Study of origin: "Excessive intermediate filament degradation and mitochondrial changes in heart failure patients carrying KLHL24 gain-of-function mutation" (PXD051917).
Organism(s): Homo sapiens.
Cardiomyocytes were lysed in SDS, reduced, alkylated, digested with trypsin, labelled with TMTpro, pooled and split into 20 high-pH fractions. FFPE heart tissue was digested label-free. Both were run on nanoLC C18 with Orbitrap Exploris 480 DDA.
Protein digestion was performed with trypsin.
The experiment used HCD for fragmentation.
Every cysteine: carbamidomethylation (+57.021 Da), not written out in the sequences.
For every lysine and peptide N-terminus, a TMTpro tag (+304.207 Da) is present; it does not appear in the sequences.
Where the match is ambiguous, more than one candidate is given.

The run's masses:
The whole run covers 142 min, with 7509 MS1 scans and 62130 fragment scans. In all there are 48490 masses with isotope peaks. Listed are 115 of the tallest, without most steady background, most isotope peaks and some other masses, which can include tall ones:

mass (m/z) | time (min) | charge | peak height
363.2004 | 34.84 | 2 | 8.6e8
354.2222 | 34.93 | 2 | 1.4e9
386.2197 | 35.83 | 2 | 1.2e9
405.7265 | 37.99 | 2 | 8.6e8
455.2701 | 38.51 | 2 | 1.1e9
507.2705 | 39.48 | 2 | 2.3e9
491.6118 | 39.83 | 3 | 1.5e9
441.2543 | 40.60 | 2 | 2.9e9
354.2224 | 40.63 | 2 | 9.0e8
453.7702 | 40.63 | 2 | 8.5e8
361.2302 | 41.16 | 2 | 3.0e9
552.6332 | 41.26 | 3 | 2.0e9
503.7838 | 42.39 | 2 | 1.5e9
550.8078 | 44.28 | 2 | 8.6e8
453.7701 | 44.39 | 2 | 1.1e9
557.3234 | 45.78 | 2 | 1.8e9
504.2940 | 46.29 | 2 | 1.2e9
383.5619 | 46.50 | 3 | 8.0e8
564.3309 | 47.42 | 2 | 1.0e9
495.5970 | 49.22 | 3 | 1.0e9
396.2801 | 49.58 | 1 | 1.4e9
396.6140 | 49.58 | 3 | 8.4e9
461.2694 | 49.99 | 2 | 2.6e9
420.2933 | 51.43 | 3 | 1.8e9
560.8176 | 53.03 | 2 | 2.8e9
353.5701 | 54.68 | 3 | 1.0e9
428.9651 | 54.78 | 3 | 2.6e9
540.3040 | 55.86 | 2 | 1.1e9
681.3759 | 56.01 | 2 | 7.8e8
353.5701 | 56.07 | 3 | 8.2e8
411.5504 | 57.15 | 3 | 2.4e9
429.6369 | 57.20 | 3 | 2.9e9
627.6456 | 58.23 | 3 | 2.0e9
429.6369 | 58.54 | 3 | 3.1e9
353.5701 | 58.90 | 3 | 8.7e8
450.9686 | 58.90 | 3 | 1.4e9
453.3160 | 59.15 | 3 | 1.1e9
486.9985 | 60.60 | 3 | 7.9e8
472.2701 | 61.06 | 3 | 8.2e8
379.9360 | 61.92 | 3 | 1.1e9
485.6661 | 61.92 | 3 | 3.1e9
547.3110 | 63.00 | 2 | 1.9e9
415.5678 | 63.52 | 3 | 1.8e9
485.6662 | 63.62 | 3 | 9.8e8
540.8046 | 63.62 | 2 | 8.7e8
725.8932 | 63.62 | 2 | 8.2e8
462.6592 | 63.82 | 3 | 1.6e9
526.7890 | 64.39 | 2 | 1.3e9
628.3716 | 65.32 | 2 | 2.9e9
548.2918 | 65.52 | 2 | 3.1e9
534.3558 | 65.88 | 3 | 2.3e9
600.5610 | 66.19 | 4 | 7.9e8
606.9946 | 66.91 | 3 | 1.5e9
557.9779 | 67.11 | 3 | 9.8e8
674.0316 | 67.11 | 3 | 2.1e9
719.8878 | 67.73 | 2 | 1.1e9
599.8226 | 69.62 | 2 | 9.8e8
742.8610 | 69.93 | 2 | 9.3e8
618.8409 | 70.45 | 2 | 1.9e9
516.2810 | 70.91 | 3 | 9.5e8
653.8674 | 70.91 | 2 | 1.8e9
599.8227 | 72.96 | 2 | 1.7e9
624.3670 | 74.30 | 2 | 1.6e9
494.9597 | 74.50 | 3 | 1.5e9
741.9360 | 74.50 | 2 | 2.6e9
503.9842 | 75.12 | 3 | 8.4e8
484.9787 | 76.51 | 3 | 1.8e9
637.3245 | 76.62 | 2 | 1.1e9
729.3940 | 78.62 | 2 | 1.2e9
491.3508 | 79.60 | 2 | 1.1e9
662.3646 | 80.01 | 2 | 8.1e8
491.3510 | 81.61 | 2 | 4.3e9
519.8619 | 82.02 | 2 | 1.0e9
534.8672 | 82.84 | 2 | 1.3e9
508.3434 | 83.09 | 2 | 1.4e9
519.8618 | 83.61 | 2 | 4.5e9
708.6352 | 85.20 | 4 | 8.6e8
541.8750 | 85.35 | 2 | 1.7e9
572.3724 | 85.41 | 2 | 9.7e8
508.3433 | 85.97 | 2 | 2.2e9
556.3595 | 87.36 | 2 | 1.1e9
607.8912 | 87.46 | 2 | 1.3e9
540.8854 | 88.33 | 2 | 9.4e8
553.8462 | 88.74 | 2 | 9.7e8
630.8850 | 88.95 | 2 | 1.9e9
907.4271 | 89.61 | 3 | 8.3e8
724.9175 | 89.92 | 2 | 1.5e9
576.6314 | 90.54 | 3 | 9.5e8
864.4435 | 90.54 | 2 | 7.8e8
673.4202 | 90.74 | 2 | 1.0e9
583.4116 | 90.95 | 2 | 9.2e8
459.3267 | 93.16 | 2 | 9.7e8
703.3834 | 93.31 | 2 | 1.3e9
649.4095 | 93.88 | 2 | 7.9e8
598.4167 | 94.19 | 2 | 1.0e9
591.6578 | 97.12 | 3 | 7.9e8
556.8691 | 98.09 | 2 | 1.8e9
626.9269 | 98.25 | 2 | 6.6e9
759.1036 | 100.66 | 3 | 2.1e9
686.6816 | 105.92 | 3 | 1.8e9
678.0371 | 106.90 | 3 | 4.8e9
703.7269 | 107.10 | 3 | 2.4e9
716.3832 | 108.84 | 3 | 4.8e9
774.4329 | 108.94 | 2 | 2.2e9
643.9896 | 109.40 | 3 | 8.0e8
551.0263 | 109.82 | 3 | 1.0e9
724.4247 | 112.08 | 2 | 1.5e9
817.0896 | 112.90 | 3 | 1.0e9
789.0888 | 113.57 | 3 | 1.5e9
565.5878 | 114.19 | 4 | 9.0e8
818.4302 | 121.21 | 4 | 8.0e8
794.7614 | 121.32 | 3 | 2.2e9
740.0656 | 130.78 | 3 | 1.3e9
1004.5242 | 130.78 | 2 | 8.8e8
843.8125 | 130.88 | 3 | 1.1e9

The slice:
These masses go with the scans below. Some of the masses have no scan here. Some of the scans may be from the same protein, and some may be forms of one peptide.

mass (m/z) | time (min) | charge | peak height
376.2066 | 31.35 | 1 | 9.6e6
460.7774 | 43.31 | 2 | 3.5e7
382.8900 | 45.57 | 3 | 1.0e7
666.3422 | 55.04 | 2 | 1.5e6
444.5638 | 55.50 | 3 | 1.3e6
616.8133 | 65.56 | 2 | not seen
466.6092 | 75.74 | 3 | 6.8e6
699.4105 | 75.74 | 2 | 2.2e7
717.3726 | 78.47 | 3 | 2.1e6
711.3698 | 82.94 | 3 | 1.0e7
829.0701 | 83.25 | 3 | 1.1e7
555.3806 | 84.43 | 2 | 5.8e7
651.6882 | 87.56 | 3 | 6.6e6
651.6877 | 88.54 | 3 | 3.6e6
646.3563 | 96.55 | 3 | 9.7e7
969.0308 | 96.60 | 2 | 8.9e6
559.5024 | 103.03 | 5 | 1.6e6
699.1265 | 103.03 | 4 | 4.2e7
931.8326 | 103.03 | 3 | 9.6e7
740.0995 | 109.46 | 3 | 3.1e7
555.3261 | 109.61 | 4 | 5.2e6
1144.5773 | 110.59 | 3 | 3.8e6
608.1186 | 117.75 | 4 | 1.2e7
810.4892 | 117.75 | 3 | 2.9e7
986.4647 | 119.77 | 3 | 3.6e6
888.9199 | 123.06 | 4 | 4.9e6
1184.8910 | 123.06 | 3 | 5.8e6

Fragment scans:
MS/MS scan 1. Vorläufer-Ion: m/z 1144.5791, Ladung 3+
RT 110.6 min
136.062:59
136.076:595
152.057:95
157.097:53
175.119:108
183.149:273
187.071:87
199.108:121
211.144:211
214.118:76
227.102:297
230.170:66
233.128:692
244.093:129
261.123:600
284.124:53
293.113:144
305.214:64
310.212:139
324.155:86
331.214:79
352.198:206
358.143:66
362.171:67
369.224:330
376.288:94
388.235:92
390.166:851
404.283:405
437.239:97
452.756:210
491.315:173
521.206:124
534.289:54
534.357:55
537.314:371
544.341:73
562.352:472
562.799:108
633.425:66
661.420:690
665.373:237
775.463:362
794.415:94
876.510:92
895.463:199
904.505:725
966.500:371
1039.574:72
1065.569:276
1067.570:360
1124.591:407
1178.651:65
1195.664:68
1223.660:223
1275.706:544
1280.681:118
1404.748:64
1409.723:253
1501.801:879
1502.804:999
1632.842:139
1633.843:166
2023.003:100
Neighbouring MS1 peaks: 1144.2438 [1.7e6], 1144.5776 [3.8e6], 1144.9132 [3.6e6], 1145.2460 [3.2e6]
Matched peaks:
175.119  y1+ +R
369.224  y3+ +PP
537.314  y5+ +PA
665.373  y6+ +Q
794.415  y7+ +E
895.463  y8+ +T
966.500  y9+ +A
1065.569  y10+ +V
1178.651  y11+ +I
1275.706  y12+ +P
1404.748  y13+ +E
1501.801  y14+ +P
1632.842  y15+ +M
404.283  b1+ +V
491.315  b2+ +S
562.352  b3+ +A
661.420  b4+ +V
775.463  b5+ +N
904.505  b6+ +E
1067.570  b7+ +Y
1124.591  b8+ +G
1223.660  b9+ +V
1280.681  b10+ +G
1409.723  b11+ +E
352.198  y3-NH3+
544.341  b3-H2O+
376.288  a1+
534.357  a3+
633.425  a4+
876.510  a6+
1039.574  a7+
1195.664  a9+
157.097  internal GV
183.149  internal PI-CO
187.071  internal GE
199.108  internal EP-CO
211.144  internal PI
214.118  internal VN
227.102  internal EP
233.128  internal PY-CO
244.093  internal NE
261.123  internal PY
284.124  internal GEP
293.113  internal EY
310.212  internal PIV
324.155  internal PEP
358.143  internal EMP
390.166  internal EPY
437.239  internal PEPI
521.206  internal PYEM
136.076  imm Y
305.214  intact tag
1502.804  y14+ 13C
1633.843  y15+ 13C
Candidates: {"VSAVNEYGVGEPYEMPEPIVATEQPAPPR via the M+1 peak": "almost certain, 99%"}
Protein: Titin (TTN, Q8WZ42)

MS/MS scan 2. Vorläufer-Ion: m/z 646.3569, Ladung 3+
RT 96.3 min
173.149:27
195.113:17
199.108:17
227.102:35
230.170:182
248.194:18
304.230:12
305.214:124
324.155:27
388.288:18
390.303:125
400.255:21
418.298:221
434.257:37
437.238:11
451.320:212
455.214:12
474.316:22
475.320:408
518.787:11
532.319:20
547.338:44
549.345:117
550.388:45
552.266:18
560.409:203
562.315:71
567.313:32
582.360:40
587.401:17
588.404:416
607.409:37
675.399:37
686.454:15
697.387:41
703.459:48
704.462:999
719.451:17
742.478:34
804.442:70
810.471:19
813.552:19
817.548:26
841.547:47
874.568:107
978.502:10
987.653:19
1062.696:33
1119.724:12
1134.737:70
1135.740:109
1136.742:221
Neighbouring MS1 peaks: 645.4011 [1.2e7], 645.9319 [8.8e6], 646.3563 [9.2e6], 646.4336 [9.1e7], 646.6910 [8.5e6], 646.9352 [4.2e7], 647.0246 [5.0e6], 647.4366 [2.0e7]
Matched peaks:
451.320  y1+ +K
582.360  y2+ +M
697.387  y3+ +D
810.471  y4+ +I
518.787  y6++ +PE
567.313  y7++ +P
434.257  b1+ +E
562.315  b2+ +Q
675.399  b3+ +L
804.442  b4+ +E
305.214  intact tag
Candidates: {"EQLEPPEIDMK": "highly likely, 90%"}
Protein: Titin (TTN, Q8WZ42)
Probable co-eluting peptide: IGIPGVK (2+), giving b2+ 475.320, y2+ 550.388, b3+ 588.404, y3+ 607.409, y4+ 704.462, b5+ 742.478, y5+ 817.548, b6+ 841.547, y6+ 874.568

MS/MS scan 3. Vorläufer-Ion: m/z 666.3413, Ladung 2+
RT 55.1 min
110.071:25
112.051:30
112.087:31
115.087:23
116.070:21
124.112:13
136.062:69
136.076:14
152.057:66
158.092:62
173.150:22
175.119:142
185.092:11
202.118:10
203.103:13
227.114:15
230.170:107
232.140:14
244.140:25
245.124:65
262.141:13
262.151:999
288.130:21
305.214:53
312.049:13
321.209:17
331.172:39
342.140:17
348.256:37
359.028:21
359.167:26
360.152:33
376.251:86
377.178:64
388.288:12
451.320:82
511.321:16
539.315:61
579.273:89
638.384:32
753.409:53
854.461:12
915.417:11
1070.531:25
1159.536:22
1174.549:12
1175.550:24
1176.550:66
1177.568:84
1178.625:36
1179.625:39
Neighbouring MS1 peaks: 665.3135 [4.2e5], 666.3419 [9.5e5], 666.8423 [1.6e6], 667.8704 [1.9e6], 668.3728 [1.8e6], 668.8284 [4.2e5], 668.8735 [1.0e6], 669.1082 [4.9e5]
Matched peaks:
175.119  y1+ +R
262.151  y2+ +S
377.178  y3+ +D
579.273  y5+ +TT
376.251  b1+ +A
539.315  b2+ +Y
638.384  b3+ +V
753.409  b4+ +D
854.461  b5+ +T
1070.531  b7+ +TD
158.092  y1-NH3+
244.140  y2-H2O+
245.124  y2-NH3+
359.167  y3-H2O+
360.152  y3-NH3+
348.256  a1+
511.321  a2+
185.092  internal TT-H2O
203.103  internal TT
112.087  imm R-NH3
136.076  imm Y
305.214  intact tag
Candidates: {"AYVDTTDSR": "almost certain, 99%"}
Protein: Titin (TTN, Q8WZ42)

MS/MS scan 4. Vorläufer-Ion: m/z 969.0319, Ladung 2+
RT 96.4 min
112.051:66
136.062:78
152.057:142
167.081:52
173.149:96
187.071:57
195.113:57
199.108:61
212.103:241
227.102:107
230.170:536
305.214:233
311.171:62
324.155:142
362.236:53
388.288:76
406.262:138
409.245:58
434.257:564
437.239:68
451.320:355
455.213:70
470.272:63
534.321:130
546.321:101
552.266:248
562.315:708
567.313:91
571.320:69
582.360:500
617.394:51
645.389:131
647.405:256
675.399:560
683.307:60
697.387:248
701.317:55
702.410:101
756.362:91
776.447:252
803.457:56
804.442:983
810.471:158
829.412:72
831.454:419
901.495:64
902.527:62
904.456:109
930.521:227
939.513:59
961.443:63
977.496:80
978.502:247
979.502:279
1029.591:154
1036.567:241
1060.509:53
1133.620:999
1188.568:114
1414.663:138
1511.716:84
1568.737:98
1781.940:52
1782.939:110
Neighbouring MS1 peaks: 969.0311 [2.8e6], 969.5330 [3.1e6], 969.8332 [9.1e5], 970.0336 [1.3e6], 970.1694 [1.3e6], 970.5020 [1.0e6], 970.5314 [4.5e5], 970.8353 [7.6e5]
The same neutral mass as scan 2, in a different charge state and at about the same time. The peaks in common include that scan's b2+, b3+, b4+, y1+, y2+, y3+, y4+ and y7++.
Matched peaks:
451.320  y1+ +K
582.360  y2+ +M
697.387  y3+ +D
810.471  y4+ +I
939.513  y5+ +E
1036.567  y6+ +P
1133.620  y7+ +P
567.313  y7++
434.257  b1+ +E
562.315  b2+ +Q
675.399  b3+ +L
804.442  b4+ +E
901.495  b5+ +P
406.262  a1+
534.321  a2+
647.405  a3+
776.447  a4+
195.113  internal PP
199.108  internal EP-CO
227.102  internal EP
324.155  internal EPP
437.239  internal LEPP
455.213  internal PEID
552.266  internal PPEID
683.307  internal PPEIDM
305.214  intact tag
Candidates: {"EQLEPPEIDMK": "almost certain, 99%"}
Protein: Titin (TTN, Q8WZ42)
Probable co-eluting peptide: GPSVGEVVPNVGPPEGAVTCETPTPR (3+), giving y4+ 470.272, b3+ 546.321, y5+ 571.320, b4+ 645.389, b5+ 702.410, b6+ 831.454, b7+ 930.521, y8+ 961.443, b8+ 1029.591, y9+ 1060.509, y11+ 1188.568, y13+ 1414.663, y14+ 1511.716, y15+ 1568.737

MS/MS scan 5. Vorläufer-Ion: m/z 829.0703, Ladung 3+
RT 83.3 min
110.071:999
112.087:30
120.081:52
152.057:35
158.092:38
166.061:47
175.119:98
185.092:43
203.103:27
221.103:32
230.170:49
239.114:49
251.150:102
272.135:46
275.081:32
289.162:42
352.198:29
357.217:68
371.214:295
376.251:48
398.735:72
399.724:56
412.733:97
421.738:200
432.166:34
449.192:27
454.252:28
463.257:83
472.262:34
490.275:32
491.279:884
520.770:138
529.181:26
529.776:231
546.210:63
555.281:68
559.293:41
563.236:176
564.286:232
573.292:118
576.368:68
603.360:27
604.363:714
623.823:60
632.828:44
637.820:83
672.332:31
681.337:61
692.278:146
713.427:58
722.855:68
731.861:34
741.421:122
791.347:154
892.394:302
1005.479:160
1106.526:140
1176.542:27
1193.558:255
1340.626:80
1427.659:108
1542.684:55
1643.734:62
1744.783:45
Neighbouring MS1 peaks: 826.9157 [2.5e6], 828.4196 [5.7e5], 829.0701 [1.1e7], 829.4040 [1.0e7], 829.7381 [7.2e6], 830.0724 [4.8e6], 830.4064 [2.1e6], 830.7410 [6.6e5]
Matched peaks:
175.119  y1+ +R
289.162  y2+ +N
449.192  y3+ +C
563.236  y4+ +N
692.278  y5+ +E
791.347  y6+ +V
892.394  y7+ +T
1005.479  y8+ +L
1106.526  y9+ +T
1193.558  y10+ +S
1340.626  y11+ +F
1427.659  y12+ +S
1542.684  y13+ +D
1643.734  y14+ +T
1744.783  y15+ +T
376.251  b1+ +A
491.279  b2+ +D
604.363  b3+ +I
741.421  b4+ +H
371.214  b4++
421.738  b5++ +T
472.262  b6++ +T
529.776  b7++ +D
573.292  b8++ +S
158.092  y1-NH3+
272.135  y2-NH3+
432.166  y3-NH3+
546.210  y4-NH3+
412.733  b5-H2O++
463.257  b6-H2O++
520.770  b7-H2O++
564.286  b8-H2O++
637.820  b9-H2O++
681.337  b10-H2O++
731.861  b11-H2O++
576.368  a3+
713.427  a4+
185.092  internal TT-H2O
203.103  internal TT
221.103  internal HT-H2O
239.114  internal HT
251.150  internal IH
275.081  internal NC
352.198  internal IHT
110.071  imm H
112.087  imm R-NH3
120.081  imm F
Candidates: {"ADIHTTDSFSTLTVENCNR": "almost certain, 99%"}
Protein: Titin (TTN, Q8WZ42)

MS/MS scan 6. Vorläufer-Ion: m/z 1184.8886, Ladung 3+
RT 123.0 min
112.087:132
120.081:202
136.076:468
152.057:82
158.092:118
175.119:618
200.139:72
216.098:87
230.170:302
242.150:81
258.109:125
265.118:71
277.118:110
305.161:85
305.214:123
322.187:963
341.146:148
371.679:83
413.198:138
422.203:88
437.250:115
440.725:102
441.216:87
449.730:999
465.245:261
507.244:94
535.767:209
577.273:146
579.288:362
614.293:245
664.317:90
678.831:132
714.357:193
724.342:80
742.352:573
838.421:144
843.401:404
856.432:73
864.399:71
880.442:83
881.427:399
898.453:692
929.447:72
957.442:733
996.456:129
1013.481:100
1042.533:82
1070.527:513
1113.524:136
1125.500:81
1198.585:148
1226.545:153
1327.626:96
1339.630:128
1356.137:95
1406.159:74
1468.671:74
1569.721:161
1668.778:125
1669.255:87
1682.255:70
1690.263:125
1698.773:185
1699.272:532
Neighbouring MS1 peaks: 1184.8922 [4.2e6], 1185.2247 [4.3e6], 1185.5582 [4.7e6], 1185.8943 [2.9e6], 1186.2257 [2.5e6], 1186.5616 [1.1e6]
Matched peaks:
175.119  y1+ +R
322.187  y2+ +F
614.293  y4+ +YE
898.453  y6+ +QR
449.730  y6++
1013.481  y7+ +D
507.244  y7++
678.831  y10++ +LTE
1113.524  y17++
1406.159  y22++
465.245  b1+ +C
579.288  b2+ +N
742.352  b3+ +Y
843.401  b4+ +T
957.442  b5+ +N
1070.527  b6+ +I
1198.585  b7+ +Q
1327.626  b8+ +E
158.092  y1-NH3+
305.161  y2-NH3+
880.442  y6-H2O+
881.427  y6-NH3+
440.725  y6-H2O++
441.216  y6-NH3++
996.456  y7-NH3+
1125.500  y8-NH3+
1226.545  y9-NH3+
1339.630  y10-NH3+
1468.671  y11-NH3+
1569.721  y12-NH3+
1668.778  y13-NH3+
724.342  b3-H2O+
437.250  a1+
714.357  a3+
929.447  a5+
1042.533  a6+
216.098  internal TN
242.150  internal IQ
258.109  internal QE
265.118  internal YT
277.118  internal FE
577.273  internal QRYE
112.087  imm R-NH3
120.081  imm F
136.076  imm Y
305.214  intact tag
Candidates: {"CNYTNIQETYFEVTELTEDQRYEFR": "almost certain, 99%"}
Protein: Titin (TTN, Q8WZ42)

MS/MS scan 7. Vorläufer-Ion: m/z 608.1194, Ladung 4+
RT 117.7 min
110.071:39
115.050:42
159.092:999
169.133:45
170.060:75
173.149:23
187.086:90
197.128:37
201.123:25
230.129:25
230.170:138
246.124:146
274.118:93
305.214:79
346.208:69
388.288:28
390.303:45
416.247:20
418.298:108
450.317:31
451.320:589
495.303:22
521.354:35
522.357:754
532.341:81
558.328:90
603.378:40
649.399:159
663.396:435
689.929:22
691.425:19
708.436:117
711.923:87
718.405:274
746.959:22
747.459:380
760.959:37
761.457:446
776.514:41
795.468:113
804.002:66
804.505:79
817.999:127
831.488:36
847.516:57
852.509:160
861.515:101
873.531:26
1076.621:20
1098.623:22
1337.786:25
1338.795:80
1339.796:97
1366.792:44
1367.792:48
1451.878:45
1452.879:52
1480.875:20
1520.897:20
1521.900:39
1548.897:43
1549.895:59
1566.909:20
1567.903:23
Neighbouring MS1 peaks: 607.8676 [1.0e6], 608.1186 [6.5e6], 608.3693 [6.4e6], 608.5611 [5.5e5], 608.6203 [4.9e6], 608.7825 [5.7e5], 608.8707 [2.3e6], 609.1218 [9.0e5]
Matched peaks:
451.320  y1+ +K
522.357  y2+ +A
708.436  y3+ +W
795.468  y4+ +S
418.298  b1+ +I
532.341  b2+ +N
603.378  b3+ +A
718.405  b4+ +D
831.488  b5+ +I
558.328  b8++ +AGR
663.396  b10++ +PL
711.923  b11++ +P
1521.900  b12+ +V
761.457  b12++
817.999  b13++ +I
861.515  b14++ +S
346.208  y3-NH3++
495.303  y6-H2O++
649.399  y9-NH3++
1098.623  b8-NH3+
852.509  b14-H2O++
390.303  a1+
169.133  internal PV-CO
197.128  internal PV
201.123  internal IS
246.124  internal SW-CO
274.118  internal SW
159.092  imm W
305.214  intact tag
Candidates: {"INADIAGRPLPVISWAK": "almost certain, 99%"}
Protein: Titin (TTN, Q8WZ42)

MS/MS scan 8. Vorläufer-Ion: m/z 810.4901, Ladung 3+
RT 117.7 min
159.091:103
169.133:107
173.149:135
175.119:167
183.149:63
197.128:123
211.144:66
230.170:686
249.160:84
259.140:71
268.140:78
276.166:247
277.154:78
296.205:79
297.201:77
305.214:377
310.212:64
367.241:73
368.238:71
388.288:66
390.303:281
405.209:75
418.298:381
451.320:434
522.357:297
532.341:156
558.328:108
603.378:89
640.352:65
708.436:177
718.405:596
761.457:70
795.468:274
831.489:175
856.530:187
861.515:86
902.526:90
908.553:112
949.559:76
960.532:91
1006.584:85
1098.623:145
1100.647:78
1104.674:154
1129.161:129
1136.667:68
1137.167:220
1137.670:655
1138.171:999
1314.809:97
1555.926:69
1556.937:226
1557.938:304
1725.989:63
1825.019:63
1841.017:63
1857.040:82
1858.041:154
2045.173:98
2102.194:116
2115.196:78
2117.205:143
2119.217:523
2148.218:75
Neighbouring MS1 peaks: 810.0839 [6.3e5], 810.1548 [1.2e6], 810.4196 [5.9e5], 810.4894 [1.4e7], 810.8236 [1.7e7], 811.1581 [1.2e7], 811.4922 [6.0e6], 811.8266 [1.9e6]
Same neutral mass as scan 7, in a different charge state and at about the same time. Shared peaks include scan 7's b5+, b8++, b12++, b14++, y1+, y2+, y3+ and y4+.
Matched peaks:
451.320  y1+ +K
522.357  y2+ +A
708.436  y3+ +W
795.468  y4+ +S
908.553  y5+ +I
1104.674  y7+ +PV
1314.809  y9+ +PL
856.530  y13++
949.559  y15++ +AD
1006.584  y16++ +N
418.298  b1+ +I
532.341  b2+ +N
603.378  b3+ +A
718.405  b4+ +D
831.489  b5+ +I
902.526  b6+ +A
558.328  b8++ +GR
761.457  b12++
861.515  b14++ +IS
1098.623  b8-NH3+
390.303  a1+
310.212  internal LPV
159.091  imm W
305.214  intact tag
Candidates: {"INADIAGRPLPVISWAK": "almost certain, 99%"}
Protein: Titin (TTN, Q8WZ42)

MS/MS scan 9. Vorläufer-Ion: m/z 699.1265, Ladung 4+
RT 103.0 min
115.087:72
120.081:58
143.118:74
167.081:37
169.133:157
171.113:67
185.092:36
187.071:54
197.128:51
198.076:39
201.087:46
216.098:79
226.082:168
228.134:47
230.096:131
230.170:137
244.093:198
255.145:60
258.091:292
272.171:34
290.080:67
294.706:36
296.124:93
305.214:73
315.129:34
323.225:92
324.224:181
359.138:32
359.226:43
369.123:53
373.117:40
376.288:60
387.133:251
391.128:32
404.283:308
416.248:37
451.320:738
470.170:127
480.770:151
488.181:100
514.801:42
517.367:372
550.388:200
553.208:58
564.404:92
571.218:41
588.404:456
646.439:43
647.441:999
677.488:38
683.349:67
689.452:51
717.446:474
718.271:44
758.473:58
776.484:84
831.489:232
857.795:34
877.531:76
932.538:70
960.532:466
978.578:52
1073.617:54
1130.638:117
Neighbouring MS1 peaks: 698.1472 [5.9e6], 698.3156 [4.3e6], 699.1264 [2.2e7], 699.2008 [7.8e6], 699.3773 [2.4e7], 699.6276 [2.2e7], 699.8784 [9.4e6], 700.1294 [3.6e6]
Matched peaks:
451.320  y1+ +K
550.388  y2+ +V
647.441  y3+ +P
324.224  y3++
776.484  y4+ +E
877.531  y5+ +T
978.578  y6+ +T
404.283  b1+ +V
517.367  b2+ +L
588.404  b3+ +A
717.446  b4+ +E
831.489  b5+ +N
960.532  b6+ +E
1073.617  b7+ +I
1130.638  b8+ +G
758.473  y4-H2O+
376.288  a1+
689.452  a4+
932.538  a6+
143.118  internal IG-CO
169.133  internal PV-CO
171.113  internal IG
187.071  internal GE
197.128  internal PV
201.087  internal AE
216.098  internal EN-CO
226.082  internal EN-H2O
228.134  internal GIG
230.096  internal PC-CO
244.093  internal EN
258.091  internal PC
290.080  internal CE
315.129  internal AEN
369.123  internal EPC-H2O
373.117  internal CET-H2O
387.133  internal EPC
391.128  internal CET
488.181  internal PCET
718.271  internal PCETTE
305.214  intact tag
Candidates: {"VLAENEIGIGEPCETTEPVK": "almost certain, 99%"}
Protein: Titin (TTN, Q8WZ42)

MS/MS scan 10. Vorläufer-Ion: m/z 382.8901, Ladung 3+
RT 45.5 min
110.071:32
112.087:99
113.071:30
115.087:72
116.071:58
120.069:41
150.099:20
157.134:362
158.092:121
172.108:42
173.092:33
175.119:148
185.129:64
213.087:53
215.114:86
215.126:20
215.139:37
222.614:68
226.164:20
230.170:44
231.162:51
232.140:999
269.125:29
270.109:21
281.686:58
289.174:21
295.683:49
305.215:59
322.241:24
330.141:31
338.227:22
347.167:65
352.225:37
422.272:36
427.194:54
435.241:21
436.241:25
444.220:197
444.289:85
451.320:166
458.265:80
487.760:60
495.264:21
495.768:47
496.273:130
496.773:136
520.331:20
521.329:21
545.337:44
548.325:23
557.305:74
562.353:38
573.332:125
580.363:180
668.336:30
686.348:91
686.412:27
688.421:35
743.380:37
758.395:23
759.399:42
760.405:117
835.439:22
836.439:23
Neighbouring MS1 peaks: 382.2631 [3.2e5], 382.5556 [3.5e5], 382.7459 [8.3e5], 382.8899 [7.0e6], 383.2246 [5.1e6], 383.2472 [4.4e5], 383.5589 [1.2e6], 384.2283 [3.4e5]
Matched peaks:
175.119  y1+ +R
232.140  y2+ +G
347.167  y3+ +D
444.220  y4+ +P
222.614  y4++
557.305  y5+ +L
686.348  y6+ +E
231.162  b1++ +R
295.683  b2++ +E
352.225  b3++ +L
458.265  b5++ +PD
158.092  y1-NH3+
215.114  y2-NH3+
330.141  y3-NH3+
427.194  y4-NH3+
668.336  y6-H2O+
573.332  b2-NH3+
686.412  b3-NH3+
213.087  internal PD
270.109  internal PDG
112.087  imm R-NH3
305.215  intact tag
Candidates: {"RELPDGR": "almost certain, 99%"}
Protein: Titin (TTN, Q8WZ42)

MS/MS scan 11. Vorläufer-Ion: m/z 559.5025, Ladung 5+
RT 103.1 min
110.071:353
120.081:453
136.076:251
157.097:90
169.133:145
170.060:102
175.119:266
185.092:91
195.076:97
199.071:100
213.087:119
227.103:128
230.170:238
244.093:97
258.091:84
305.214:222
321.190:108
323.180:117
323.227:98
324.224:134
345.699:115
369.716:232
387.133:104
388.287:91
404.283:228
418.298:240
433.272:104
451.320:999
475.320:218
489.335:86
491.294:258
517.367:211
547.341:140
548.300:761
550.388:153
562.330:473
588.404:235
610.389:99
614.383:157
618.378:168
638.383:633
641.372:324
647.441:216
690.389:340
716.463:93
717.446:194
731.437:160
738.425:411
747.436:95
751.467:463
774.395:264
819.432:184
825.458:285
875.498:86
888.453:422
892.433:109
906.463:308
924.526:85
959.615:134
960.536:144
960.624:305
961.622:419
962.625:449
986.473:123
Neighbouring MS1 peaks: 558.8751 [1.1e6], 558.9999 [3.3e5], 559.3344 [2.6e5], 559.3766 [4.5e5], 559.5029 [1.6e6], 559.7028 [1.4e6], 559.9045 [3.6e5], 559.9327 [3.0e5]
The same neutral mass as scan 9, in a different charge state and at about the same time. Recurring here: that scan's b2+, b3+, b4+, b6+, y1+, y2+, y3+ and y3++.
Matched peaks:
451.320  y1+ +K
550.388  y2+ +V
647.441  y3+ +P
324.224  y3++
404.283  b1+ +V
517.367  b2+ +L
588.404  b3+ +A
717.446  b4+ +E
960.536  b6+ +NE
305.214  intact tag
Candidates: {"VLAENEIGIGEPCETTEPVK": "highly likely, 90%"}
Protein: Titin (TTN, Q8WZ42)

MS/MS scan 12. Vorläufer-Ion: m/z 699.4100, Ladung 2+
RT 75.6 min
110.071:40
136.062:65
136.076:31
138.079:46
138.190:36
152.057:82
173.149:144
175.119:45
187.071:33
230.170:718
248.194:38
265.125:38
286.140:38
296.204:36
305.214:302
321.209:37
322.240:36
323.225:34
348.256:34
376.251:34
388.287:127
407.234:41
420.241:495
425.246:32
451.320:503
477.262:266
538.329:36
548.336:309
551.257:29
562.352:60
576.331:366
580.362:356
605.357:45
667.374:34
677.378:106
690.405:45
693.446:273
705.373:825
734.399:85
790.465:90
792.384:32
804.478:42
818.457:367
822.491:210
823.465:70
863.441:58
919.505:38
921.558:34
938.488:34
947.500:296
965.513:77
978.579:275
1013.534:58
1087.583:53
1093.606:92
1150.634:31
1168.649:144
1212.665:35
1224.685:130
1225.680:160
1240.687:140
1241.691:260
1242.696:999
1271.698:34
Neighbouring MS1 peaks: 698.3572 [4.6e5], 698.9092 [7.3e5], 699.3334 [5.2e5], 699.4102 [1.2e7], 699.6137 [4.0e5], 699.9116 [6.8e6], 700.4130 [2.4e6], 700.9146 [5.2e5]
Matched peaks:
451.320  y1+ +K
580.362  y2+ +E
693.446  y3+ +I
822.491  y4+ +E
921.558  y5+ +V
978.579  y6+ +G
420.241  b1+ +D
477.262  b2+ +G
576.331  b3+ +V
705.373  b4+ +E
818.457  b5+ +I
947.500  b6+ +E
562.352  y2-H2O+
804.478  y4-H2O+
548.336  a3+
677.378  a4+
790.465  a5+
919.505  a6+
690.405  precursor-H2O++
286.140  internal GVE
305.214  intact tag
Candidates: {"DGVEIEK": "almost certain, 99%"}
Protein: Titin (TTN, Q8WZ42)

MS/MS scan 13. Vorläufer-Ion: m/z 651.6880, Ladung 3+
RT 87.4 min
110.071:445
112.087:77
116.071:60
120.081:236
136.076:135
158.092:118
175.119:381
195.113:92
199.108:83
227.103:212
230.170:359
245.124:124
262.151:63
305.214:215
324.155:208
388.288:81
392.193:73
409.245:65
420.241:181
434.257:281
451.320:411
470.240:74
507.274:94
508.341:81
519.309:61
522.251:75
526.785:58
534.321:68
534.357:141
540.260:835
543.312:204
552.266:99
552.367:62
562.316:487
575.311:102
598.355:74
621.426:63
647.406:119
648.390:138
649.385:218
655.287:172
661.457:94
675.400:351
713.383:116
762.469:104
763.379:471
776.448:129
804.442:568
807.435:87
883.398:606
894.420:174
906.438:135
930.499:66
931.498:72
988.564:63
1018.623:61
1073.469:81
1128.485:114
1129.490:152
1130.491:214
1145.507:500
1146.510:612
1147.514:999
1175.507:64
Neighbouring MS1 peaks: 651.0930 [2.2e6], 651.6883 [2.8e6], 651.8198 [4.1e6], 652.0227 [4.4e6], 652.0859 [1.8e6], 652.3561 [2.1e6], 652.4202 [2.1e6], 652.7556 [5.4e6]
Against scan 4, this peptide measures about 15.99 Da heavier. Shared peaks include that scan's b1+, b2+, b3+, b4+ and y1+. Shifted by that mass, divided by the ion's charge: scan 4's y2+ to 598.355, y3+ to 713.383, y7++ to 575.311.
Matched peaks:
451.320  y1+ +K
598.355  y2+ +M[+15.9949]
713.383  y3+ +D
526.785  y6++ +PEI
575.311  y7++ +P
507.274  y10+++ +QLE
434.257  b1+ +E
562.316  b2+ +Q
675.400  b3+ +L
804.442  b4+ +E
534.357  y2-CH4SO+
649.385  y3-CH4SO+
762.469  y4-CH4SO+
988.564  y6-CH4SO+
543.312  y7-CH4SO++
534.321  a2+
647.406  a3+
776.448  a4+
324.155  internal EPP
552.266  internal PPEID
305.214  intact tag
Candidates: {"EQLEPPEIDM[+15.9949]K": "almost certain, 99%"}
Protein: Titin (TTN, Q8WZ42)

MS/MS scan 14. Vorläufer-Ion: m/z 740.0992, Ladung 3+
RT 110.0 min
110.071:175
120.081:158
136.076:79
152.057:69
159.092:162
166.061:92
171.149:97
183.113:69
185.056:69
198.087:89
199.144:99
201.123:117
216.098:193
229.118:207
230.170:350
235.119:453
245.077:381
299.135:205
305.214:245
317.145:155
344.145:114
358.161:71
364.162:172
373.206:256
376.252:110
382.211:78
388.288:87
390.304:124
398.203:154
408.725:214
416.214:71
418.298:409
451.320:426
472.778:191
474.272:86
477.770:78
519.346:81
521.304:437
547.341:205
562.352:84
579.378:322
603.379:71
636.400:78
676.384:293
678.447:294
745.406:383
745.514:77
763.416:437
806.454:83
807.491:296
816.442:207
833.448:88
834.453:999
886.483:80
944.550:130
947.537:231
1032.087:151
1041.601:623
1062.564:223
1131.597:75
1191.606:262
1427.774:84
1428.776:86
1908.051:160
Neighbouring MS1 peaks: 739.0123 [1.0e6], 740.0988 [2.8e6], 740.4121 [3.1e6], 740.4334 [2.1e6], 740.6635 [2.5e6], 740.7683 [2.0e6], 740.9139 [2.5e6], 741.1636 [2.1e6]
Matched peaks:
451.320  y1+ +K
579.378  y3+ +GA
636.400  y4+ +G
1131.597  y9+
418.298  b1+ +I
519.346  b2+ +T
745.514  b4+ +LL
562.352  y3-NH3+
390.304  a1+
159.092  imm W
305.214  intact tag
Candidates: {"ITLLWRPPADDGGAK": "highly likely, 90%"}
Protein: Titin (TTN, Q8WZ42)
Probable co-eluting peptide: IEESAIDEVVVTNTIPHEVQK (4+), giving b2+ 547.341, b3+ 676.384, y3+ 678.447, b4+ 763.416, y4+ 807.491, b5+ 834.453, y5+ 944.550, b6+ 947.537, y6+ 1041.601, b7+ 1062.564, b8+ 1191.606

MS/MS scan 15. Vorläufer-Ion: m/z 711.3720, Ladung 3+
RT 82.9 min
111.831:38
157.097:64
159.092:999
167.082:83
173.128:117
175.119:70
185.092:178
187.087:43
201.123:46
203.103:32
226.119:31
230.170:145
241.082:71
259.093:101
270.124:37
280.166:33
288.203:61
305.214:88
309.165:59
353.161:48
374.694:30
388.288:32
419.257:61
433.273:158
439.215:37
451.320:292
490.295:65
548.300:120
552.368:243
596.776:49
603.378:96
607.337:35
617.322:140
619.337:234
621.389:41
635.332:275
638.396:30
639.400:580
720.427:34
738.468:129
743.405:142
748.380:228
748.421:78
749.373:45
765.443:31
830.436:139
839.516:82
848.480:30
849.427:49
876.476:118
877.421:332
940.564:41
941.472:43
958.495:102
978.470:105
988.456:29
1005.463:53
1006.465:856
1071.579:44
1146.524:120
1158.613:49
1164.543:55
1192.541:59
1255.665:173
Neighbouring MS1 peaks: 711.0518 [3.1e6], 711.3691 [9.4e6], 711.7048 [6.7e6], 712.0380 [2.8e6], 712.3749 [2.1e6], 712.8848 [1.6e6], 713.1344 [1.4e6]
Matched peaks:
451.320  y1+ +K
552.368  y2+ +T
639.400  y3+ +S
738.468  y4+ +V
839.516  y5+ +T
940.564  y6+ +T
433.273  b1+ +Q
490.295  b2+ +G
619.337  b3+ +E
748.380  b4+ +E
877.421  b5+ +E
1006.465  b6+ +E
1192.541  b7+ +W
621.389  y3-H2O+
988.456  b6-H2O+
849.427  a5+
978.470  a6+
1164.543  a7+
173.128  internal TV-CO
185.092  internal TT-H2O
201.123  internal TV
203.103  internal TT
241.082  internal EE-H2O
259.093  internal EE
159.092  imm W
305.214  intact tag
Candidates: {"QGEEEEWTTVSTK": "almost certain, 99%"}
Protein: Titin (TTN, Q8WZ42)
Probable co-eluting peptide: NESLQPSLQSPQTELR (3+), giving y1+ 175.119, y2+ 288.203, b2+ 548.300, b3+ 635.332, y6+ 743.405, b4+ 748.421, y7+ 830.436, b5+ 876.476, y8+ 958.495, y9+ 1071.579, y10+ 1158.613, y11+ 1255.665

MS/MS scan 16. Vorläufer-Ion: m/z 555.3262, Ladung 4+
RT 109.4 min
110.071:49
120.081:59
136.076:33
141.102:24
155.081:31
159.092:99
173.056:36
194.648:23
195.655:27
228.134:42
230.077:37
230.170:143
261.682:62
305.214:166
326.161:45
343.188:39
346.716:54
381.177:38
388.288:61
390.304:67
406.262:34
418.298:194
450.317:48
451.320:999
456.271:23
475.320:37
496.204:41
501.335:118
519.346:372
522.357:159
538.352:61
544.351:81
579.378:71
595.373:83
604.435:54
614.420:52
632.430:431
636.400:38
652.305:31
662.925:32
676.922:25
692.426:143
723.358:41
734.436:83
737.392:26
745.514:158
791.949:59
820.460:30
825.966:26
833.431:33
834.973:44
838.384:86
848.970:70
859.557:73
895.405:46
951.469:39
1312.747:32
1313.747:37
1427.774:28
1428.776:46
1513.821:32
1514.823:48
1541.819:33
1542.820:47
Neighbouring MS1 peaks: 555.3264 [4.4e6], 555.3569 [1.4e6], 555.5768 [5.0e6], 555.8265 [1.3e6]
Same neutral mass as scan 14, at another charge. Recurring here: scan 14's b1+, b2+, b4+, y1+, y3+ and y4+.
Matched peaks:
451.320  y1+ +K
522.357  y2+ +A
261.682  y2++
579.378  y3+ +G
636.400  y4+ +G
737.392  y11++
418.298  b1+ +I
519.346  b2+ +T
632.430  b3+ +L
745.514  b4+ +L
544.351  b6++ +WR
676.922  b9++ +PPA
734.436  b10++ +D
791.949  b11++ +D
820.460  b12++ +G
848.970  b13++ +G
501.335  b2-H2O+
614.420  b3-H2O+
390.304  a1+
604.435  a3+
173.056  internal DG
230.077  internal DGG
343.188  internal WR
381.177  internal PPAD
456.271  internal LWR
496.204  internal PPADD
159.092  imm W
305.214  intact tag
Candidates: {"ITLLWRPPADDGGAK": "almost certain, 99%"}
Protein: Titin (TTN, Q8WZ42)

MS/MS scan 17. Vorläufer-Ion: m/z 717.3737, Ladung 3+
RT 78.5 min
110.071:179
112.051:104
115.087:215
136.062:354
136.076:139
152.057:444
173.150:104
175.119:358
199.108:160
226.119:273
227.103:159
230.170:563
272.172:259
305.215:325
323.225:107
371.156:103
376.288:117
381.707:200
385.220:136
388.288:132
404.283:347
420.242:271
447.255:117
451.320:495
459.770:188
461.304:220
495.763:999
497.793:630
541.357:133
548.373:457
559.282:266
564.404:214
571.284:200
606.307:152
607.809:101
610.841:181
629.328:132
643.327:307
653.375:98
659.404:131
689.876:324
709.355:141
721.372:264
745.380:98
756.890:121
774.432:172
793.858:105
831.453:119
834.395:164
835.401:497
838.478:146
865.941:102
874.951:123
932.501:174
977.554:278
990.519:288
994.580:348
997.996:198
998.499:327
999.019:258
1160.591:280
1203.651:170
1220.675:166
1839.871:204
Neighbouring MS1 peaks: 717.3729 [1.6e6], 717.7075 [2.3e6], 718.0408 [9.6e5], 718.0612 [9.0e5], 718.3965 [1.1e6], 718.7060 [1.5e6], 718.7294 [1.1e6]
Matched peaks:
451.320  y1+ +K
564.404  y2+ +L
1160.591  y7+
865.941  y12++
420.242  b1+ +D
606.307  b3+ +AD
381.707  b4++ +R
990.519  b6+ +LN[+0.9840]
495.763  b6++
793.858  b11++
745.380  b4-NH3+
559.282  b8-NH3++
385.220  internal DRL
136.076  imm Y
305.215  intact tag
Candidates: {"DADRLN[+0.9840]SGCYELK": "almost certain, 98%"}
Protein: Titin (TTN, Q8WZ42)

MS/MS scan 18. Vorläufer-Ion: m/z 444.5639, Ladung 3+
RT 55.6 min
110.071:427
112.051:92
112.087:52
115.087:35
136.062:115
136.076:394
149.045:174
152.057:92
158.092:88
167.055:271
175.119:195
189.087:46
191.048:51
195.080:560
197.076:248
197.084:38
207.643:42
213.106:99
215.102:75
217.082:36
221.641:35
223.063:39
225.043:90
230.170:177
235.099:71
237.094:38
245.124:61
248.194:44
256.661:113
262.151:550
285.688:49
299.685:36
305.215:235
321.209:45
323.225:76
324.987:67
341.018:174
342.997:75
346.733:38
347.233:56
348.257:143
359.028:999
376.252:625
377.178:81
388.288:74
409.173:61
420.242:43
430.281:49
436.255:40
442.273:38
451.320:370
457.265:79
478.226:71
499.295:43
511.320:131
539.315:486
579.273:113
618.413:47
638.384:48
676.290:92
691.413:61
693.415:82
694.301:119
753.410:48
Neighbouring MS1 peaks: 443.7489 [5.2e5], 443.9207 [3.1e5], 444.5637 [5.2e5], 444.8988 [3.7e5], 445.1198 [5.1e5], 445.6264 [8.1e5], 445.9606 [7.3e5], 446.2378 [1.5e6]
Same neutral mass as scan 3, in a different charge state. Shared peaks include scan 3's b1+, b2+, b3+, b4+, y1+, y2+, y3+ and y5+.
Matched peaks:
175.119  y1+ +R
262.151  y2+ +S
377.178  y3+ +D
478.226  y4+ +T
579.273  y5+ +T
694.301  y6+ +D
376.252  b1+ +A
539.315  b2+ +Y
638.384  b3+ +V
753.410  b4+ +D
158.092  y1-NH3+
245.124  y2-NH3+
676.290  y6-H2O+
348.257  a1+
511.320  a2+
112.087  imm R-NH3
136.076  imm Y
305.215  intact tag
Candidates: {"AYVDTTDSR": "almost certain, 99%"}
Protein: Titin (TTN, Q8WZ42)

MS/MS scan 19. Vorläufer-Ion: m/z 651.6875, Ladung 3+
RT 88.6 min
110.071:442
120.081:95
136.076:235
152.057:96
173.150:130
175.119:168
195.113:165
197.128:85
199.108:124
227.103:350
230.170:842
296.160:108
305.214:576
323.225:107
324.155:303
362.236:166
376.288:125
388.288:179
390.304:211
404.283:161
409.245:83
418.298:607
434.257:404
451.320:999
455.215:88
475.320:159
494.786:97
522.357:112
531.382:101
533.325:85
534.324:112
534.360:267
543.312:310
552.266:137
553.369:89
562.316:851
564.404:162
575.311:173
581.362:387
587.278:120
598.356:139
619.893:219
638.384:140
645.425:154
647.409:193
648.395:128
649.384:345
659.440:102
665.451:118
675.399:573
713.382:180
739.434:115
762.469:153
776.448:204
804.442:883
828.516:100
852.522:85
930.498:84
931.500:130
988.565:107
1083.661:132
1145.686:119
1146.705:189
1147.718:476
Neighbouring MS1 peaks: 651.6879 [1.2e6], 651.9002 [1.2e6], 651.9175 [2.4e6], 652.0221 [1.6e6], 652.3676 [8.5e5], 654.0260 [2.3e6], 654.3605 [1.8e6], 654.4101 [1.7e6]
The same precursor as scan 13. The peaks in common include that scan's b1+, b2+, b3+, b4+, y1+, y2+, y3+ and y7++.
Matched peaks:
451.320  y1+ +K
598.356  y2+ +M[+15.9949]
713.382  y3+ +D
575.311  y7++
434.257  b1+ +E
562.316  b2+ +Q
675.399  b3+ +L
804.442  b4+ +E
534.360  y2-CH4SO+
649.384  y3-CH4SO+
762.469  y4-CH4SO+
988.565  y6-CH4SO+
543.312  y7-CH4SO++
534.324  a2+
647.409  a3+
776.448  a4+
324.155  internal EPP
455.215  internal PEID
552.266  internal PPEID
305.214  intact tag
Candidates: {"EQLEPPEIDM[+15.9949]K": "almost certain, 99%"}
Protein: Titin (TTN, Q8WZ42)

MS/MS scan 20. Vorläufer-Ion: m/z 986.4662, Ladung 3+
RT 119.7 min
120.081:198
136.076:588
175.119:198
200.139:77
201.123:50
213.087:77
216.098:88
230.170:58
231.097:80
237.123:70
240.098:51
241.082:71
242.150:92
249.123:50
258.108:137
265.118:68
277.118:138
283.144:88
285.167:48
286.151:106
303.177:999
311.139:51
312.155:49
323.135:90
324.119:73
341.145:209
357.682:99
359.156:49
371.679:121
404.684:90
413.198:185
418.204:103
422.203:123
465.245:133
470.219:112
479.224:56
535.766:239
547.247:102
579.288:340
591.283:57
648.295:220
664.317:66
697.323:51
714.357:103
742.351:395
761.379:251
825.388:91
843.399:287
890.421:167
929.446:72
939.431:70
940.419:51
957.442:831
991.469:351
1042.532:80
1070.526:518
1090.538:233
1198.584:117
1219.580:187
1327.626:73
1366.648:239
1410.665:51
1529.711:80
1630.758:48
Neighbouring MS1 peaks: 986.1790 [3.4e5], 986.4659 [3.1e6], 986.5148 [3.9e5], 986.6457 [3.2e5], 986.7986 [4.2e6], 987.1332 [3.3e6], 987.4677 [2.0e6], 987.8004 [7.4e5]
Compared with scan 6, this peptide measures about 595.27 Da lighter. Shared peaks include scan 6's b2+, b3+, b4+, b5+, b6+, b7+, b8+ and y1+. Moved by the same mass: scan 6's y6+ to 303.177 (y2+ here), y7+ to 418.204 (y3+ here).
Matched peaks:
175.119  y1+ +R
303.177  y2+ +Q
418.204  y3+ +D
547.247  y4+ +E
648.295  y5+ +T
761.379  y6+ +L
890.421  y7+ +E
991.469  y8+ +T
1090.538  y9+ +V
1219.580  y10+ +E
1366.648  y11+ +F
1529.711  y12+ +Y
1630.758  y13+ +T
465.245  b1+ +C
579.288  b2+ +N
742.351  b3+ +Y
843.399  b4+ +T
957.442  b5+ +N
1070.526  b6+ +I
1198.584  b7+ +Q
1327.626  b8+ +E
285.167  y2-H2O+
286.151  y2-NH3+
825.388  b4-H2O+
939.431  b5-H2O+
940.419  b5-NH3+
1410.665  b9-H2O+
714.357  a3+
929.446  a5+
1042.532  a6+
201.123  internal VT
213.087  internal ET-H2O
216.098  internal TN
231.097  internal ET
237.123  internal YT-CO
240.098  internal QE-H2O
242.150  internal IQ
249.123  internal FE-CO
258.108  internal QE
265.118  internal YT
277.118  internal FE
283.144  internal YF-CO
311.139  internal YF
341.145  internal QET-H2O
359.156  internal QET
120.081  imm F
136.076  imm Y
Candidates: {"CNYTNIQETYFEVTELTEDQR": "almost certain, 99%"}
Protein: Titin (TTN, Q8WZ42)

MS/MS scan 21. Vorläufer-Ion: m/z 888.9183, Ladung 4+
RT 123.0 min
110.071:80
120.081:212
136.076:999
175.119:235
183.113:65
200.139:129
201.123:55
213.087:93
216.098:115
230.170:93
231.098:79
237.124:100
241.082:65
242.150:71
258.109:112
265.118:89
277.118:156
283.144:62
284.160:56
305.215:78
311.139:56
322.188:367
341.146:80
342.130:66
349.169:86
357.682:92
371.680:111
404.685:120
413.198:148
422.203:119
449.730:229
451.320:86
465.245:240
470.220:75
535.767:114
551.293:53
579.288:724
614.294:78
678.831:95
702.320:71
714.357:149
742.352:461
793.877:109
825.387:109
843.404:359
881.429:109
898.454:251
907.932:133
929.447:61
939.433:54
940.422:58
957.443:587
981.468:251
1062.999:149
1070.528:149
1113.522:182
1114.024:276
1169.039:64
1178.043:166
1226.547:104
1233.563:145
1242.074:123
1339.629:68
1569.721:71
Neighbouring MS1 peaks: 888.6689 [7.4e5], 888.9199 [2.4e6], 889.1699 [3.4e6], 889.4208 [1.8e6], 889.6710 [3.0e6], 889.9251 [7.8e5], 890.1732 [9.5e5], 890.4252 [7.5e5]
The same neutral mass as scan 6, at another charge and at about the same time. The peaks in common include scan 6's b6+, y1+, y2+, y4+, y6+, y6++, y10++ and y17++.
Matched peaks:
175.119  y1+ +R
322.188  y2+ +F
614.294  y4+ +YE
898.454  y6+ +QR
449.730  y6++
678.831  y10++
793.877  y12++ +TE
907.932  y14++ +EV
981.468  y15++ +F
1062.999  y16++ +Y
1113.522  y17++ +T
1178.043  y18++ +E
1242.074  y19++ +Q
465.245  b1+ +C
579.288  b2+ +N
742.352  b3+ +Y
843.404  b4+ +T
957.443  b5+ +N
1070.528  b6+ +I
881.429  y6-NH3+
1226.547  y9-NH3+
1339.629  y10-NH3+
1569.721  y12-NH3+
1169.039  y18-H2O++
1233.563  y19-NH3++
825.387  b4-H2O+
939.433  b5-H2O+
940.422  b5-NH3+
551.293  a2+
714.357  a3+
929.447  a5+
183.113  internal VT-H2O
201.123  internal VT
213.087  internal ET-H2O
216.098  internal TN
231.098  internal ET
237.124  internal YT-CO
242.150  internal IQ
258.109  internal QE
265.118  internal YT
277.118  internal FE
283.144  internal YF-CO
311.139  internal YF
120.081  imm F
136.076  imm Y
305.215  intact tag
1114.024  y17++ 13C
Candidates: {"CNYTNIQETYFEVTELTEDQRYEFR": "almost certain, 99%"}
Protein: Titin (TTN, Q8WZ42)

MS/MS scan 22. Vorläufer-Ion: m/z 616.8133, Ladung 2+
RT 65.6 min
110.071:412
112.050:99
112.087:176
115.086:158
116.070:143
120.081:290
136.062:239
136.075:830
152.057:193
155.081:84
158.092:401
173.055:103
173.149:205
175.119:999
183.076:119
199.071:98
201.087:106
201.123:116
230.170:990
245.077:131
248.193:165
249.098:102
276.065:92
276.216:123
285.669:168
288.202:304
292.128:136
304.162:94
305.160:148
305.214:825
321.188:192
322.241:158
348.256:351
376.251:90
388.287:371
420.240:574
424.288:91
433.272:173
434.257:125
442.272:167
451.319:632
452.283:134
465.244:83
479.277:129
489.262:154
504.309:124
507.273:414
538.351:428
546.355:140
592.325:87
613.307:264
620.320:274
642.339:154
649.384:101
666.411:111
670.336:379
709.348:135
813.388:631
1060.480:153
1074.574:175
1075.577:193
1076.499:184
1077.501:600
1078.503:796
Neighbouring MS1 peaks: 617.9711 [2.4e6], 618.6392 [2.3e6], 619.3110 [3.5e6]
Matched peaks:
175.119  y1+ +R
613.307  y4+ +YQF
813.388  y6+ +AE
420.240  b1+ +D
620.320  b3+ +AE
158.092  y1-NH3+
305.160  y2-NH3+
592.325  a3+
112.087  imm R-NH3
120.081  imm F
136.075  imm Y
305.214  intact tag
Candidates: {"DAEYQFR": "more likely than not, 75%"}
Protein: Titin (TTN, Q8WZ42), if the peptide is right

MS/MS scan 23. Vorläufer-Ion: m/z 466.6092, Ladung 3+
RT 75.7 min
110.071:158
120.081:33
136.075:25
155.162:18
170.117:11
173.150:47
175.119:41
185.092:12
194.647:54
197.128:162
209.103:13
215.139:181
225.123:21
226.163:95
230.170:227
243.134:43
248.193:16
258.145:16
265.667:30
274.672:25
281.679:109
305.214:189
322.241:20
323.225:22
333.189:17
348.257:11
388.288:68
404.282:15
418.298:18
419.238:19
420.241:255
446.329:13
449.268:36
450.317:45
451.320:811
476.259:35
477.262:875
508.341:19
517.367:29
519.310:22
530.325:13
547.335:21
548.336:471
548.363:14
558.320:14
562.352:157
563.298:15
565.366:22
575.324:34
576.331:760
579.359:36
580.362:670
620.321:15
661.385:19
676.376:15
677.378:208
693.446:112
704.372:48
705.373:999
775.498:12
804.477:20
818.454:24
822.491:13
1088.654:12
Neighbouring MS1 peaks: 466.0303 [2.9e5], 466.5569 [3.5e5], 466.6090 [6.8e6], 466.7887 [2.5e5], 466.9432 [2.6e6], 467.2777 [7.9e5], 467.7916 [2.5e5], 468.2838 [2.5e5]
The same neutral mass as scan 12, in a different charge state and at about the same time. Shared peaks include scan 12's b2+, b3+, b4+, b5+, y1+, y2+, y3+ and y4+.
Matched peaks:
451.320  y1+ +K
226.163  y1++
580.362  y2+ +E
693.446  y3+ +I
822.491  y4+ +E
420.241  b1+ +D
477.262  b2+ +G
576.331  b3+ +V
705.373  b4+ +E
818.454  b5+ +I
562.352  y2-H2O+
281.679  y2-H2O++
804.477  y4-H2O+
558.320  b3-H2O+
449.268  a2+
548.336  a3+
677.378  a4+
215.139  internal EI-CO
225.123  internal EI-H2O
243.134  internal EI
305.214  intact tag
Candidates: {"DGVEIEK": "almost certain, 99%"}
Protein: Titin (TTN, Q8WZ42)

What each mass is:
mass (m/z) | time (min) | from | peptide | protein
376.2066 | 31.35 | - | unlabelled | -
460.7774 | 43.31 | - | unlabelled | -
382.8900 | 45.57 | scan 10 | RELPDGR | TTN
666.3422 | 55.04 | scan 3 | AYVDTTDSR | TTN
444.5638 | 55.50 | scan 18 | AYVDTTDSR | TTN
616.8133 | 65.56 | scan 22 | DAEYQFR (uncertain) | TTN, if the peptide is right
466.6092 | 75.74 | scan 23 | DGVEIEK | TTN
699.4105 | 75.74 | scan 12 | DGVEIEK | TTN
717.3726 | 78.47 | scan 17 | DADRLN[+0.9840]SGCYELK | TTN
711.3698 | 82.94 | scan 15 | QGEEEEWTTVSTK | TTN
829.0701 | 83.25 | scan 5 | ADIHTTDSFSTLTVENCNR | TTN
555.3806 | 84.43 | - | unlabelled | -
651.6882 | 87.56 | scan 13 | EQLEPPEIDM[+15.9949]K | TTN
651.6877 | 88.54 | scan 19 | EQLEPPEIDM[+15.9949]K | TTN
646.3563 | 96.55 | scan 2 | EQLEPPEIDMK | TTN
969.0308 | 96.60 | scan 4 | EQLEPPEIDMK | TTN
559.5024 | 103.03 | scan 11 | VLAENEIGIGEPCETTEPVK | TTN
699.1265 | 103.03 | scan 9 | VLAENEIGIGEPCETTEPVK | TTN
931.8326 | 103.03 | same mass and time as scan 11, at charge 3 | VLAENEIGIGEPCETTEPVK | TTN
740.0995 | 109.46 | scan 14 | ITLLWRPPADDGGAK | TTN
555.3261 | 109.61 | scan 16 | ITLLWRPPADDGGAK | TTN
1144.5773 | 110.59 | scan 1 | VSAVNEYGVGEPYEMPEPIVATEQPAPPR via the M+1 peak | TTN
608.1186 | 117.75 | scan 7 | INADIAGRPLPVISWAK | TTN
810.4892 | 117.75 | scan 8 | INADIAGRPLPVISWAK | TTN
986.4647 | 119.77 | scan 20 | CNYTNIQETYFEVTELTEDQR | TTN
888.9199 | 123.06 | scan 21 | CNYTNIQETYFEVTELTEDQRYEFR | TTN
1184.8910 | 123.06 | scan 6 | CNYTNIQETYFEVTELTEDQRYEFR | TTN

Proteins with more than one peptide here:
- Scans 1, 2, 3, 4, 5, 6, 7, 8, 9, 10, 11, 12, 13, 14, 15, 16, 17, 18, 19, 20, 21 and 23: 13 peptides of Titin (TTN, Q8WZ42). These scans cover residues 26651-26657, 26661-26685, 26736-26752, 27158-27166, 27396-27406, 27861-27873, 27910-27924, 28134-28146, 28366-28385, 28922-28928, 29329-29347 and 29449-29477 of its 34350 residues. Scan 22 may belong here too.